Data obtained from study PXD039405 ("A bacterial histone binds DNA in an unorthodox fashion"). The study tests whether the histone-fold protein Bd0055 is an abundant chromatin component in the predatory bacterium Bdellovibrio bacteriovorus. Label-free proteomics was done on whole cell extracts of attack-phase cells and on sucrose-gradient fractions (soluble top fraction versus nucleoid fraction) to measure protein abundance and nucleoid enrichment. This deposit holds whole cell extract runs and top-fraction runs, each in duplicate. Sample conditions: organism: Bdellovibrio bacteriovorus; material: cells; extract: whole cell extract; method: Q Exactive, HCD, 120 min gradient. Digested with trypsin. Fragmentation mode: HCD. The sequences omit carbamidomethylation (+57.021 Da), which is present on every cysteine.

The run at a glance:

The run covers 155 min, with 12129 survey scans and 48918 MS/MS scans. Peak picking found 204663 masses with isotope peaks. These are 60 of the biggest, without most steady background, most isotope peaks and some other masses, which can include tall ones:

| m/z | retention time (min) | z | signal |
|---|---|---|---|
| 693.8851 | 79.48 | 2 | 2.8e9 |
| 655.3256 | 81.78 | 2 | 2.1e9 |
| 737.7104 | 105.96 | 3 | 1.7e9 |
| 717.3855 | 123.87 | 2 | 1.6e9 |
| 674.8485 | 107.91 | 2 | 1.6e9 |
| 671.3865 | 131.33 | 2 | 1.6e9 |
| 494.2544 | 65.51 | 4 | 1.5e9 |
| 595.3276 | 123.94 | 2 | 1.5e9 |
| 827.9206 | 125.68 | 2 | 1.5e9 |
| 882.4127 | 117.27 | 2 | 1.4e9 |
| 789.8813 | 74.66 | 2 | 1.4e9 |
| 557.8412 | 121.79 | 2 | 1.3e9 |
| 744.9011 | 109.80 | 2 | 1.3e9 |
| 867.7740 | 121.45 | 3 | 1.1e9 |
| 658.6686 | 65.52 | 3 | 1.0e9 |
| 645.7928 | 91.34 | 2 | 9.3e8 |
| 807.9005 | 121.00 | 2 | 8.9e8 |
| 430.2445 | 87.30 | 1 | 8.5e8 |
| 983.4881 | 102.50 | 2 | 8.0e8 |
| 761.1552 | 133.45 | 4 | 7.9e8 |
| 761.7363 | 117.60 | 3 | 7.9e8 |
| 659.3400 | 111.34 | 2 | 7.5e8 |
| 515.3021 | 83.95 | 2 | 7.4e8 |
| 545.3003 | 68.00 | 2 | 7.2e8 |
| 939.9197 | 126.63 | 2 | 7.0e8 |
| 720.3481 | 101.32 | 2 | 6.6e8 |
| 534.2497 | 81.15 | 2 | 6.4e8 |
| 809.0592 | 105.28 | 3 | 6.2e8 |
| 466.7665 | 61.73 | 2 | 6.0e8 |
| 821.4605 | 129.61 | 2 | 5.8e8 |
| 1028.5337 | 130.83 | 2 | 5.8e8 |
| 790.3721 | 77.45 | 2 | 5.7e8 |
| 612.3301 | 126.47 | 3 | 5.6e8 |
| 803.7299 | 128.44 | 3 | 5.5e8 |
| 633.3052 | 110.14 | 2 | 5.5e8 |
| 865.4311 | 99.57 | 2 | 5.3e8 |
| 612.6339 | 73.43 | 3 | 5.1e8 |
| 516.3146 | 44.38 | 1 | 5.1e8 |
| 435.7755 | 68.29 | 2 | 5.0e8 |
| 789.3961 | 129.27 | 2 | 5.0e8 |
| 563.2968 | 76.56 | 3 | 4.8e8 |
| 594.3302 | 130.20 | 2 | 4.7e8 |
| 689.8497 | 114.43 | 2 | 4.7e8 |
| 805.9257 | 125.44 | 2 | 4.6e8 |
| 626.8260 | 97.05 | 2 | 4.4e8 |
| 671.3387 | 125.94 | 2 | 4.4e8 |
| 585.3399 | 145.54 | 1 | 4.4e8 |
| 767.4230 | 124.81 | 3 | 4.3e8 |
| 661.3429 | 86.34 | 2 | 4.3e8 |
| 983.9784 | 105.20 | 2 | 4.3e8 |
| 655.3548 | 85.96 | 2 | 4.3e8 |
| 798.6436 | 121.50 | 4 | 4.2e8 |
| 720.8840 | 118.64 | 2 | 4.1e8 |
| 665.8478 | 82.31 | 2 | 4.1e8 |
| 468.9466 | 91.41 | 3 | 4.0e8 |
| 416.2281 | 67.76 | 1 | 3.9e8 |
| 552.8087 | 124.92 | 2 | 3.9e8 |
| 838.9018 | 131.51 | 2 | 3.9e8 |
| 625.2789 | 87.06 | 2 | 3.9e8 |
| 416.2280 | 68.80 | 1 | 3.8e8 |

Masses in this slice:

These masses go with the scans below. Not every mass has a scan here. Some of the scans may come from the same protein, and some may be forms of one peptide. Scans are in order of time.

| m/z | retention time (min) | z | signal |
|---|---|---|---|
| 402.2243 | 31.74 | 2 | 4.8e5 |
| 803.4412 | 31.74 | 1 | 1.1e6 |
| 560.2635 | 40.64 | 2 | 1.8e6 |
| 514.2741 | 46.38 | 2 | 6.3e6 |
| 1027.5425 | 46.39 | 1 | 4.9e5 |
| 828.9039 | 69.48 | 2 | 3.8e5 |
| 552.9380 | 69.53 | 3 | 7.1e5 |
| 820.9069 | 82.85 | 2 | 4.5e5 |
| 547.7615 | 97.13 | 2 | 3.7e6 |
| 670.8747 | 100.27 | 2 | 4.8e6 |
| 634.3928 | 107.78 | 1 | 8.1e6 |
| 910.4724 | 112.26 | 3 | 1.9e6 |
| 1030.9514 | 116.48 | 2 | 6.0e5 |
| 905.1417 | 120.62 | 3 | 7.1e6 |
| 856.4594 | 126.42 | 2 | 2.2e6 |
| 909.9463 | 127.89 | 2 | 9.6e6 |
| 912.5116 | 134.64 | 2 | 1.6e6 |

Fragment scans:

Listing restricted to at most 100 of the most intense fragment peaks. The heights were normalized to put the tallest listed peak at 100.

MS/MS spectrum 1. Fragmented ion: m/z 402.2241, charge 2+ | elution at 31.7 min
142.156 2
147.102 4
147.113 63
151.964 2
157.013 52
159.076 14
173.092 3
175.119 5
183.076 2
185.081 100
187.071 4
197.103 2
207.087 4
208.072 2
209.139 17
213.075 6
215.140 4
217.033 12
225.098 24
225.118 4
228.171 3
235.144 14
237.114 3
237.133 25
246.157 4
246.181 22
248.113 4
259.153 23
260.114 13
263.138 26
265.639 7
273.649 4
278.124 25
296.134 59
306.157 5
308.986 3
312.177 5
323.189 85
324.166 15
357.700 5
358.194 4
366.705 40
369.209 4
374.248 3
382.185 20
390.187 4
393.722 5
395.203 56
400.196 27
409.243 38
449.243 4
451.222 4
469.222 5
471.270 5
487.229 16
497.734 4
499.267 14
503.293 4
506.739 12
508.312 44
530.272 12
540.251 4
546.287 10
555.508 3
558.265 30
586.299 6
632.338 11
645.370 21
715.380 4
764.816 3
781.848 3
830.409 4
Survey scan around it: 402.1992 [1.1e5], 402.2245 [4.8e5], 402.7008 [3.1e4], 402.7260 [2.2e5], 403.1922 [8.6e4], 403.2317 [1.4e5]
Matched peaks: 323.189 [y_5 2+] | 147.113 [y_1] | 296.134 [b_3] | 395.203 [b_4] | 508.312 [y_4] | 366.705 [y_6 2+] | 409.243 [y_3] | 558.265 [b_5] | 400.196 [HVY internal] | 263.138 [VY internal] | 278.124 [b_3-H2O] | 237.133 [HV internal] | 225.098 [SH internal] | 246.181 [y_2] | 645.370 [y_5] | 209.139 [HV-CO internal] | 487.229 [SHVY internal] | 324.166 [SHV internal] | 235.144 [VY-CO internal] | 159.076 [b_2] | 499.267 [HVYV internal] | 530.272 [a_5] | 306.157 [SHV-H2O internal] | 357.700 [y_6-H2O 2+] | 207.087 [SH-H2O internal] | 540.251 [b_5-H2O] | 358.194 [y_6-NH3 2+] | 715.380 [y_6-NH3] | 228.171 [y_2-H2O] | 197.103 [SH-CO internal]
First choice: ASHVYVK, probability 99%
Protein: Bifunctional protein FolD (folD, Q6MI74)

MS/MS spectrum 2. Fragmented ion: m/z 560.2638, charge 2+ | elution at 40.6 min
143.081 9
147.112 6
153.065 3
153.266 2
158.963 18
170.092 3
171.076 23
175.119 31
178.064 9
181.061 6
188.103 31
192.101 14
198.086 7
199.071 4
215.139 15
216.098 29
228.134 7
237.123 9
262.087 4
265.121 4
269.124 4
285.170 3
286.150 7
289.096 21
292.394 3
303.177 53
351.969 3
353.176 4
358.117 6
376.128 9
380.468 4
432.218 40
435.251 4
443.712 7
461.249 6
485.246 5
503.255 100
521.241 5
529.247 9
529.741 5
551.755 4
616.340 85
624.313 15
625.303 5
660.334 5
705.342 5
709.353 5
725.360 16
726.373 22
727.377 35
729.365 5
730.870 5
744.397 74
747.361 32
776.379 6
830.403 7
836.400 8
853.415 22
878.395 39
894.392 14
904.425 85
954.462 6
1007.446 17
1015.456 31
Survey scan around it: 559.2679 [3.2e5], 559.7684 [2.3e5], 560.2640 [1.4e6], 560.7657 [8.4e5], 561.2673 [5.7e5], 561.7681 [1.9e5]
Matched peaks: 503.255 [y_4] | 616.340 [y_5] | 904.425 [y_7] | 744.397 [y_6] | 303.177 [y_2] | 432.218 [y_3] | 727.377 [y_6-NH3] | 175.119 [y_1] | 188.103 [a_2] | 216.098 [b_2] | 289.096 [CQ internal] | 376.128 [b_3] | 286.150 [y_2-NH3] | 443.712 [y_7-H2O 2+] | 198.086 [b_2-H2O] | 358.117 [b_3-H2O] | 485.246 [y_4-H2O] | 262.087 [TC internal] | 199.071 [b_2-NH3] | 551.755 [prec-NH3 2+]
First choice: NTCQLAEQR, probability 99%
Protein: Bifunctional protein FolD (folD, Q6MI74)

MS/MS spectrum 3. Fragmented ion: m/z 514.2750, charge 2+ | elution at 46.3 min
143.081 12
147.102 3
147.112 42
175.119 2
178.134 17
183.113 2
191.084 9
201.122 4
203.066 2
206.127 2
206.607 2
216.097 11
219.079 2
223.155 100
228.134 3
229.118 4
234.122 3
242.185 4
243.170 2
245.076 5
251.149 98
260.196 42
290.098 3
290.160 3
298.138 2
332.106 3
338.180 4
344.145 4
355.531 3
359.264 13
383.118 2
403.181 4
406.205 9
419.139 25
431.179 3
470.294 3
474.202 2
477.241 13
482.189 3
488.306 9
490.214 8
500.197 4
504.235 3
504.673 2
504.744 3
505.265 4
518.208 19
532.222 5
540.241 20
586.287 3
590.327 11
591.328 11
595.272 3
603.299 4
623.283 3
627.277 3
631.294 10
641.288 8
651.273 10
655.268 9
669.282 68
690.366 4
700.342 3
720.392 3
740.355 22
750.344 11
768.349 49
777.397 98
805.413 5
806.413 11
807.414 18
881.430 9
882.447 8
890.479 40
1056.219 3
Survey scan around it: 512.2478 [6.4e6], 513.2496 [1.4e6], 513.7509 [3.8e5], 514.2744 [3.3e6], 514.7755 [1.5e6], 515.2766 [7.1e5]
Matched peaks: 223.155 [a_2] | 777.397 [y_7] | 251.149 [b_2] | 669.282 [b_6] | 768.349 [b_7] | 147.112 [y_1] | 260.196 [y_2] | 890.479 [y_8] | 419.139 [SSDE internal] | 740.355 [a_7] | 540.241 [b_5] | 359.264 [y_3] | 750.344 [b_7-H2O] | 651.273 [b_6-H2O] | 881.430 [b_8] | 488.306 [y_4] | 641.288 [a_6] | 245.076 [DE internal] | 201.122 [LS internal] | 242.185 [y_2-H2O] | 338.180 [b_3] | 344.145 [DEV internal] | 505.265 [prec-H2O 2+] | 690.366 [y_6] | 403.181 [LSSD internal] | 229.118 [EV internal] | 431.179 [SDEV internal] | 290.098 [SSD internal] | 470.294 [y_4-H2O] | 332.106 [SDE internal] | 243.170 [y_2-NH3] | 203.066 [SD internal] | 183.113 [LS-H2O internal]
First choice: HLSSDEVLK, probability 99%
Protein: Bifunctional protein FolD (folD, Q6MI74)

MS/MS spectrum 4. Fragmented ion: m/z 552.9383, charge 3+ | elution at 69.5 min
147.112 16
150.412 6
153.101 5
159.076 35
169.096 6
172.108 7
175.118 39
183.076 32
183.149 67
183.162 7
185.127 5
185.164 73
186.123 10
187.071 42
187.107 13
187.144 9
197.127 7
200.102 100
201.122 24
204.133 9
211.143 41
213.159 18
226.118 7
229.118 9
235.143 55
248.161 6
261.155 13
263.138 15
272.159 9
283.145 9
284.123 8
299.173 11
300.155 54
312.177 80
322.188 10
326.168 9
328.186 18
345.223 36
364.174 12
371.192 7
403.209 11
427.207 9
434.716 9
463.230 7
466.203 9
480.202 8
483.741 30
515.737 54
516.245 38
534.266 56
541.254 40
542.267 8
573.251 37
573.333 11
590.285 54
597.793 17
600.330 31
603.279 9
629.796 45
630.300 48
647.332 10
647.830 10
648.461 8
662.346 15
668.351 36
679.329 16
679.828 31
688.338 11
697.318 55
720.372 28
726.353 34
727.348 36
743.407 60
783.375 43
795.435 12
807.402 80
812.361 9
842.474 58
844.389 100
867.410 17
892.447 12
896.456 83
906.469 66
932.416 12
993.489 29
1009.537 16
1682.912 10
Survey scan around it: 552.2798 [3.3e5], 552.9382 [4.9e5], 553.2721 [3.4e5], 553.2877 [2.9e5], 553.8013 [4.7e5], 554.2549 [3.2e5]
Matched peaks: 534.266 [b_10 2+] | 515.737 [y_11 2+] | 590.285 [y_7] | 300.155 [b_3] | 630.300 [y_13 2+ isotope] | 629.796 [y_13 2+] | 187.071 [b_2] | 541.254 [y_12-CH4SO 2+] | 516.245 [y_6-NH3] | 573.251 [y_12 2+] | 727.348 [y_8] | 159.076 [a_2] | 483.741 [y_11-CH4SO 2+] | 328.186 [VID internal] | 867.410 [y_10-CH4SO] | 597.793 [y_13-CH4SO 2+] | 679.329 [y_14 2+] | 147.112 [y_1] | 261.155 [y_3] | 187.107 [y_2-NH3] | 364.174 [y_8 2+] | 647.830 [y_14-CH4SO 2+ isotope] | 647.332 [y_14-CH4SO 2+] | 186.123 [y_2-H2O] | 204.133 [y_2] | 466.203 [y_10 2+] | 272.159 [a_3]
First choice: DAIVIDVGM[Oxidation]HGSGQGGK, probability 99%
Protein: Bifunctional protein FolD (folD, Q6MI74)

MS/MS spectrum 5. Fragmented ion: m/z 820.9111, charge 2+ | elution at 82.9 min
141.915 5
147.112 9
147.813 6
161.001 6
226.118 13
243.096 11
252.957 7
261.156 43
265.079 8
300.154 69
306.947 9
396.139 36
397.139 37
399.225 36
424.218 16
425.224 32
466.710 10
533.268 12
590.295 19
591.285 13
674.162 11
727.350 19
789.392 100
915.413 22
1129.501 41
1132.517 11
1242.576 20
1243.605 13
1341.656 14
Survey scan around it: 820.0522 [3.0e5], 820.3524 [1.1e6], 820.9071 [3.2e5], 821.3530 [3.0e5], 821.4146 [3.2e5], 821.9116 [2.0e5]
Compared with scan 4, this peptide measures about 15.99 Da lighter. Shared peaks include scan 4's b_3, y_1, y_3, y_7 and y_8.
Matched peaks: 300.154 [b_3] | 261.156 [y_3] | 1129.501 [y_12] | 399.225 [b_4] | 915.413 [y_10] | 1242.576 [y_13] | 727.350 [y_8] | 590.295 [y_7] | 1341.656 [y_14] | 533.268 [y_6] | 147.112 [y_1]
First choice: DAIVIDVGMHGSGQGGK, probability 99%
Protein: Bifunctional protein FolD (folD, Q6MI74)

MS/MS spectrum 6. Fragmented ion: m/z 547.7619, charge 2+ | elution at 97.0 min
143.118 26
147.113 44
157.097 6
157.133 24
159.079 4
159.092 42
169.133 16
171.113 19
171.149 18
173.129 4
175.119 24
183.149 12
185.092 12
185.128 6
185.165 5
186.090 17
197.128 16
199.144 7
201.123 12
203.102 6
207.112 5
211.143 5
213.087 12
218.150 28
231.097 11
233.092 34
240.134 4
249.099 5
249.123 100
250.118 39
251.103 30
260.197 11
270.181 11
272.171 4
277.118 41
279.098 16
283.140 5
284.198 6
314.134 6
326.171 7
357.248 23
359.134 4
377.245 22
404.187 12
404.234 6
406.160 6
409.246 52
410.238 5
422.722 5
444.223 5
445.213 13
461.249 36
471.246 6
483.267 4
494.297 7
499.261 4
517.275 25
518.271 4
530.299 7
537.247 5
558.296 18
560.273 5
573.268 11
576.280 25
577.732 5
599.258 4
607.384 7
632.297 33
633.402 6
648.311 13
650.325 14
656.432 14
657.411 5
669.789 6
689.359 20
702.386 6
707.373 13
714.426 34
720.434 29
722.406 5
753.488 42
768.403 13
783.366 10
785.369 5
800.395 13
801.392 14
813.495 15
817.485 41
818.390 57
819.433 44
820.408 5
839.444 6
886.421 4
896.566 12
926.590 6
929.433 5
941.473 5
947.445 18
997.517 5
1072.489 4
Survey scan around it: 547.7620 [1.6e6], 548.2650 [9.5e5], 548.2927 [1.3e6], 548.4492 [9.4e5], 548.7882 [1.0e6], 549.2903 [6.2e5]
Matched peaks: 249.123 [a_2] | 147.113 [y_1] | 159.092 [imm W] | 277.118 [b_2] | 461.249 [y_4] | 218.150 [y_2] | 576.280 [y_5] | 689.359 [y_6] | 947.445 [y_8] | 800.395 [y_7-H2O] | 201.123 [y_2-NH3] | 406.160 [b_3] | 404.234 [y_3] | 444.223 [y_4-NH3] | 929.433 [y_8-H2O] | 359.134 [DGW internal]
First choice: FEELDGWAK, probability 99%
Protein: Bifunctional protein FolD (folD, Q6MI74)

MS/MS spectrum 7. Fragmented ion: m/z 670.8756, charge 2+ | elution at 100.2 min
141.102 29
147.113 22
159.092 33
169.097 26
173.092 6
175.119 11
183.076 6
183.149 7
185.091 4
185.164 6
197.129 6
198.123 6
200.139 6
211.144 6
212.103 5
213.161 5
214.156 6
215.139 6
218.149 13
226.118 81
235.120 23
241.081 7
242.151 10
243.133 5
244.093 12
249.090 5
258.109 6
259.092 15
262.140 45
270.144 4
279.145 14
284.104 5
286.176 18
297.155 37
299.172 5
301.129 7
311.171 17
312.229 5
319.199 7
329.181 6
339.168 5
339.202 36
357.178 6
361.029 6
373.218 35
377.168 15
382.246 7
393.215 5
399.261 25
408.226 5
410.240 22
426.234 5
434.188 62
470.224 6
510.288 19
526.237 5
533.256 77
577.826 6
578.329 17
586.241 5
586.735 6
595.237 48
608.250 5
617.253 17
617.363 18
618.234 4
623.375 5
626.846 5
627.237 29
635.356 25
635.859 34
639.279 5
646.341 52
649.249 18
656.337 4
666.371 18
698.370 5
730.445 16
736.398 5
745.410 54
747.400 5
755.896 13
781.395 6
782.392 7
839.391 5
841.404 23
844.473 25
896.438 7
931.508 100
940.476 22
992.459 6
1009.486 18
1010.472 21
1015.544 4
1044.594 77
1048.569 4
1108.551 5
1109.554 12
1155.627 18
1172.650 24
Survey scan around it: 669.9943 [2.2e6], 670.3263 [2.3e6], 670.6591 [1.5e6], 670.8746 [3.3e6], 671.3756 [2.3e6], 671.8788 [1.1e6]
Matched peaks: 931.508 [y_9] | 226.118 [PQ internal] | 1044.594 [y_10] | 533.256 [y_5] | 434.188 [y_4] | 745.410 [y_7] | 646.341 [y_6] | 262.140 [y_2] | 297.155 [b_3] | 339.202 [PQL internal] | 635.859 [y_12 2+ isotope] | 141.102 [a_2] | 169.097 [b_2] | 399.261 [LSVV internal] | 844.473 [y_8] | 635.356 [y_12 2+] | 1172.650 [y_11] | 410.240 [b_4] | 147.113 [y_1] | 286.176 [SVV internal] | 1155.627 [y_11-NH3] | 311.171 [QLS-H2O internal] | 578.329 [b_6-H2O] | 377.168 [y_3] | 279.145 [b_3-H2O] | 242.151 [QL internal] | 382.246 [a_4] | 214.156 [QL-CO internal] | 198.123 [PQ-CO internal] | 185.164 [VI-CO internal] | 577.826 [y_11-H2O 2+] | 329.181 [QLS internal] | 626.846 [y_12-NH3 2+] | 393.215 [b_4-NH3] | 312.229 [VVI internal] | 213.161 [VI internal] | 426.234 [PQLS internal]
First choice: APQLSVVIVGDDK, probability 99%
Protein: Bifunctional protein FolD (folD, Q6MI74)

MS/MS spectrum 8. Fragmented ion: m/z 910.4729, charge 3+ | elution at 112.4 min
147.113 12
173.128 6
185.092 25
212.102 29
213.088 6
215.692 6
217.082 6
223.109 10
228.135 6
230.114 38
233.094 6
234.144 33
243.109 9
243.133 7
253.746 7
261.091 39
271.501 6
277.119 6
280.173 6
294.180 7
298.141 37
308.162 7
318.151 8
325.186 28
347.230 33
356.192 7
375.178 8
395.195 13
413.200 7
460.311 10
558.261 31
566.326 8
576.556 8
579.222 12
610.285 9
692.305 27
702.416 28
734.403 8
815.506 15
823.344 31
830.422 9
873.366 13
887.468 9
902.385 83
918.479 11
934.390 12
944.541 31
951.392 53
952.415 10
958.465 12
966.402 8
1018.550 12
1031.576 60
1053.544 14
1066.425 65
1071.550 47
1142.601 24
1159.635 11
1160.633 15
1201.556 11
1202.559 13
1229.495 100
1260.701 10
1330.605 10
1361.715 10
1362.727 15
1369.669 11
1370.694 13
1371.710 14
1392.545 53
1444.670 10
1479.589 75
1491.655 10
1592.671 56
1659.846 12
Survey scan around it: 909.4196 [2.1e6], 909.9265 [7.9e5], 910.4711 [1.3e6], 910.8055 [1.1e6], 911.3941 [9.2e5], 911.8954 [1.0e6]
Matched peaks: 1031.576 [y_9] | 1071.550 [b_10] | 298.141 [PAE internal] | 234.144 [y_2] | 347.230 [y_3] | 944.541 [y_8] | 702.416 [y_6] | 1142.601 [y_10-NH3] | 815.506 [y_7] | 1362.727 [y_12 isotope] | 1053.544 [b_10-H2O] | 958.465 [b_9] | 147.113 [y_1] | 1159.635 [y_10] | 1361.715 [y_12] | 460.311 [y_4] | 1260.701 [y_11] | 318.151 [b_3] | 356.192 [LNQ internal]
First choice: IGM[Oxidation]TSTIHTLPAETTQSELNQILSK, probability 99%
Protein: Bifunctional protein FolD (folD, Q6MI74)

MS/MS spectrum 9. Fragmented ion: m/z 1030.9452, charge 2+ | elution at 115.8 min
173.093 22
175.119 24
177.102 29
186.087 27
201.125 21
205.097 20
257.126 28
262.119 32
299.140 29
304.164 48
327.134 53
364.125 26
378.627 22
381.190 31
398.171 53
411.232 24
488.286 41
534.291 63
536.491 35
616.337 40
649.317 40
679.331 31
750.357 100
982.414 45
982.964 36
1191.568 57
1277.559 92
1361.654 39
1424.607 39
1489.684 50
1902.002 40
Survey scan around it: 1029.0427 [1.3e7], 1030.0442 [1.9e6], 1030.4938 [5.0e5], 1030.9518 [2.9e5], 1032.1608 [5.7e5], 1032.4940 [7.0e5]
Matched peaks: 1277.559 [y_12] | 304.164 [y_2] | 488.286 [y_4] | 616.337 [y_5] | 1424.607 [y_13] | 262.119 [b_3] | 177.102 [a_2] | 175.119 [y_1] | 205.097 [b_2]
First choice: GFGFVEM[Oxidation]SDDSAADQAIER, probability 90%
Protein: RNA-binding protein (rbp, Q6MQW4)

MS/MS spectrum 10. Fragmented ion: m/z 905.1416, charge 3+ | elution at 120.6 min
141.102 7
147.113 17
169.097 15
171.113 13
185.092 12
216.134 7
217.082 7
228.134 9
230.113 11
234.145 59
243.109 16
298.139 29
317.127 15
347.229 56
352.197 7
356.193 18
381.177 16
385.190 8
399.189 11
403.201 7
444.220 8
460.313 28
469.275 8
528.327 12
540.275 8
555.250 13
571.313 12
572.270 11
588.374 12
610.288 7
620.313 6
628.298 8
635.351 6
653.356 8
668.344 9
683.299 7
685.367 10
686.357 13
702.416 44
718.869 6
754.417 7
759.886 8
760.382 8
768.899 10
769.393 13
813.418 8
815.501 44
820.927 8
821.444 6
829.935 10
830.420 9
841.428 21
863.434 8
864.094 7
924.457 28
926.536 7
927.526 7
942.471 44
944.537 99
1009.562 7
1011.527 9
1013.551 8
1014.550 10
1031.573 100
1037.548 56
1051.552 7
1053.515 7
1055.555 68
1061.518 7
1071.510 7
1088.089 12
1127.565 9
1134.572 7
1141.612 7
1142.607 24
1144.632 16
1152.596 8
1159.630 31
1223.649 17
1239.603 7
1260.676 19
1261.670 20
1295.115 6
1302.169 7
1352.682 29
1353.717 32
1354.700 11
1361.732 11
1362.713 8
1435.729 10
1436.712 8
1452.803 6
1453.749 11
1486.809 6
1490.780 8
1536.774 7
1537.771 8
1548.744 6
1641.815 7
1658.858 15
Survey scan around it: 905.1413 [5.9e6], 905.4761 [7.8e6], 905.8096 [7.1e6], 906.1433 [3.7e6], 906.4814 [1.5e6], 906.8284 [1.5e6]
Compared with scan 8, this peptide measures about 15.99 Da lighter. Recurring here: that scan's y_4, y_6, y_7, y_8, y_9, y_10, y_11 and y_12. Moved by the same mass: that scan's b_9 to 942.471, b_10 to 1055.555.
Matched peaks: 1031.573 [y_9] | 944.537 [y_8] | 1055.555 [b_10] | 234.145 [y_2] | 1037.548 [b_10-H2O] | 347.229 [y_3] | 702.416 [y_6] | 815.501 [y_7] | 942.471 [b_9] | 1159.630 [y_10] | 298.139 [PAE internal] | 1352.682 [b_13] | 460.313 [y_4] | 924.457 [b_9-H2O] | 1142.607 [y_10-NH3] | 841.428 [b_8] | 1261.670 [y_11 isotope] | 1260.676 [y_11] | 356.193 [LNQ internal] | 1223.649 [b_12] | 147.113 [y_1] | 243.109 [NQ internal] | 169.097 [PA internal] | 1658.858 [y_15] | 686.357 [b_7-H2O] | 171.113 [b_2] | 588.374 [y_5] | 571.313 [y_10-H2O 2+] | 1453.749 [b_14] | 399.189 [PAET internal] | 230.113 [TQ internal] | 1361.732 [y_12] | 829.935 [y_15 2+] | 768.899 [b_15-H2O 2+] | 1014.550 [y_9-NH3] | 1435.729 [b_14-H2O] | 228.134 [LN internal] | 1127.565 [b_21 2+] | 1152.596 [b_11] | 1537.771 [b_15-H2O isotope] | 1490.780 [y_13] | 469.275 [LNQI internal] | 385.190 [b_4-H2O] | 820.927 [y_15-H2O 2+] | 1013.551 [y_9-H2O] | 141.102 [PA-CO internal] | 927.526 [y_8-NH3] | 352.197 [TIH internal] | 1141.612 [y_10-H2O] | 217.082 [SE internal] | 1536.774 [b_15-H2O] | 926.536 [y_8-H2O] | 403.201 [b_4] | 1641.815 [y_15-NH3] | 216.134 [y_2-H2O]
First choice: IGMTSTIHTLPAETTQSELNQILSK, probability 99%
Protein: Bifunctional protein FolD (folD, Q6MI74)

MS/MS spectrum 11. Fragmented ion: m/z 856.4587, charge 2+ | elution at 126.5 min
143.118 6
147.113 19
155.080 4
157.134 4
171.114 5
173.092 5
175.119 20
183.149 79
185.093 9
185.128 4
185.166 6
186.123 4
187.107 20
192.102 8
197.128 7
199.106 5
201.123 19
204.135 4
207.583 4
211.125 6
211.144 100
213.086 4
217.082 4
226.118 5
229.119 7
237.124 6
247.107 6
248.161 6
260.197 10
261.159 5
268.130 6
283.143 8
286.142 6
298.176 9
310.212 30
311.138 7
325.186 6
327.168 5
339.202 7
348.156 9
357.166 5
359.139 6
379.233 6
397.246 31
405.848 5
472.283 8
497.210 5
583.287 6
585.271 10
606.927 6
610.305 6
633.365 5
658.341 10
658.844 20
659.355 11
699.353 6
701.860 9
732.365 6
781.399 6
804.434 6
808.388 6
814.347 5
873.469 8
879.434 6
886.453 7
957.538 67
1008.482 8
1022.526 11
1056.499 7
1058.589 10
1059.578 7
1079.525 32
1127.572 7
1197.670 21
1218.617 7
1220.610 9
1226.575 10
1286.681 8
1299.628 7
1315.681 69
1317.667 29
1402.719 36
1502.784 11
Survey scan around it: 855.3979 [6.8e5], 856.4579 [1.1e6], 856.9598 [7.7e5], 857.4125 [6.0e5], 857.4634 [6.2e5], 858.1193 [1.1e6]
Matched peaks: 211.144 [b_2] | 183.149 [a_2] | 1315.681 [y_12] | 957.538 [y_9] | 1402.719 [y_13] | 397.246 [b_4] | 310.212 [b_3] | 187.107 [VS internal] | 147.113 [y_1] | 585.271 [PAGVME internal] | 658.341 [y_12 2+] | 1058.589 [y_10] | 260.197 [y_2] | 701.860 [y_13 2+] | 185.093 [SP internal] | 1218.617 [y_11] | 359.139 [PCT internal] | 325.186 [PAGV internal] | 379.233 [b_4-H2O] | 633.365 [y_5] | 226.118 [PAG internal] | 171.114 [TP-CO internal] | 327.168 [TPAG internal] | 199.106 [TP internal]
First choice: PLVSPCTPAGVMEILK, probability 99%
Protein: Bifunctional protein FolD (folD, Q6MI74)

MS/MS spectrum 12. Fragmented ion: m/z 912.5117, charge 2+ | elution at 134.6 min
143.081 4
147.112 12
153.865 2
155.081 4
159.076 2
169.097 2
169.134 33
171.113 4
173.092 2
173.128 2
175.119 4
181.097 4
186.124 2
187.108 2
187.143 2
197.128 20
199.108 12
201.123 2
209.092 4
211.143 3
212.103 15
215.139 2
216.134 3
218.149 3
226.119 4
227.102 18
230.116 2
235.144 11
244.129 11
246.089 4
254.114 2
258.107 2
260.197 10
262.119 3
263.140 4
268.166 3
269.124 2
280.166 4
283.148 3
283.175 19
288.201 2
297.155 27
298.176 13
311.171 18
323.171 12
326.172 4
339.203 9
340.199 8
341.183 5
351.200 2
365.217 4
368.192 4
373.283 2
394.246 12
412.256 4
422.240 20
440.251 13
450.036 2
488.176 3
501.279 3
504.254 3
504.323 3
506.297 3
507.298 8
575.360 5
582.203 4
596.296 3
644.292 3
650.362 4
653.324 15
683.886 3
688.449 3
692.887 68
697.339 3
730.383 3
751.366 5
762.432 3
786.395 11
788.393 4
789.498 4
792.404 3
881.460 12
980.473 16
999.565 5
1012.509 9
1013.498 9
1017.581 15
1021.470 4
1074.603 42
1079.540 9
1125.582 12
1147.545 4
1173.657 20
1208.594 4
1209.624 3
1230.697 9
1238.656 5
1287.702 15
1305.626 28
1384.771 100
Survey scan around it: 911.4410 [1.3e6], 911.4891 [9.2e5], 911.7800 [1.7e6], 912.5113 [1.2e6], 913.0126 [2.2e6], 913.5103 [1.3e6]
Matched peaks: 1384.771 [y_14] | 692.887 [y_14 2+] | 1074.603 [y_10] | 169.134 [PV-CO internal] | 422.240 [b_5-H2O] | 197.128 [PV internal] | 1173.657 [y_11] | 311.171 [VPGG internal] | 212.103 [PGG internal] | 1017.581 [y_9] | 1287.702 [y_13] | 298.176 [TPV internal] | 440.251 [b_5] | 199.108 [TP internal] | 147.112 [y_1] | 323.171 [b_4-H2O] | 244.129 [b_3] | 260.197 [y_2] | 1230.697 [y_12] | 575.360 [y_5] | 999.565 [y_9-H2O] | 341.183 [b_4] | 155.081 [PG internal] | 789.498 [y_7] | 368.192 [PGGVG internal] | 181.097 [TP-H2O internal] | 171.113 [TP-CO internal] | 226.119 [b_3-H2O] | 280.166 [TPV-H2O internal] | 143.081 [b_2] | 412.256 [a_5] | 504.323 [y_4] | 683.886 [y_14-H2O 2+] | 688.449 [y_6] | 216.134 [a_3] | 373.283 [y_3] | 173.092 [AT internal] | 351.200 [PVPG internal] | 215.139 [TI internal] | 187.143 [TI-CO internal]
First choice: AATPVPGGVGPMTIAMLLK, probability 99%
Protein: Bifunctional protein FolD (folD, Q6MI74)

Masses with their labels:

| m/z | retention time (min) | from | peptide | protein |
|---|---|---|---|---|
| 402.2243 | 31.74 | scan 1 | ASHVYVK | folD |
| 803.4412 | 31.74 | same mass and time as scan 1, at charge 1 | ASHVYVK | folD |
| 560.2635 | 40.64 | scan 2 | NTCQLAEQR | folD |
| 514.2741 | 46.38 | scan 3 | HLSSDEVLK | folD |
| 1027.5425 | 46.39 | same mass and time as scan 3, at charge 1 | HLSSDEVLK | folD |
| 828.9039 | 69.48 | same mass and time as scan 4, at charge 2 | DAIVIDVGM[Oxidation]HGSGQGGK | folD |
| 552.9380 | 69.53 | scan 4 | DAIVIDVGM[Oxidation]HGSGQGGK | folD |
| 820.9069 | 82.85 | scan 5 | DAIVIDVGMHGSGQGGK | folD |
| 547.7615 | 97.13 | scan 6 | FEELDGWAK | folD |
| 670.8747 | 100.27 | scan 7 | APQLSVVIVGDDK | folD |
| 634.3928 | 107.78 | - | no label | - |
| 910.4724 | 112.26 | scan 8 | IGM[Oxidation]TSTIHTLPAETTQSELNQILSK | folD |
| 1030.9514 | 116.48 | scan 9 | GFGFVEM[Oxidation]SDDSAADQAIER | rbp |
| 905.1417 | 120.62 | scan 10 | IGMTSTIHTLPAETTQSELNQILSK | folD |
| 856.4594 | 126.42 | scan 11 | PLVSPCTPAGVMEILK | folD |
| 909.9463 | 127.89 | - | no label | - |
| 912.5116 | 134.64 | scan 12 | AATPVPGGVGPMTIAMLLK | folD |

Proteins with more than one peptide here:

- Scans 1, 2, 3, 4, 5, 6, 7, 8, 10, 11 and 12: 9 peptides of Bifunctional protein FolD (folD, Q6MI74). These scans cover residues 32-51, 60-84, 103-111, 135-150, 223-239 and 246-282 of its 288 residues.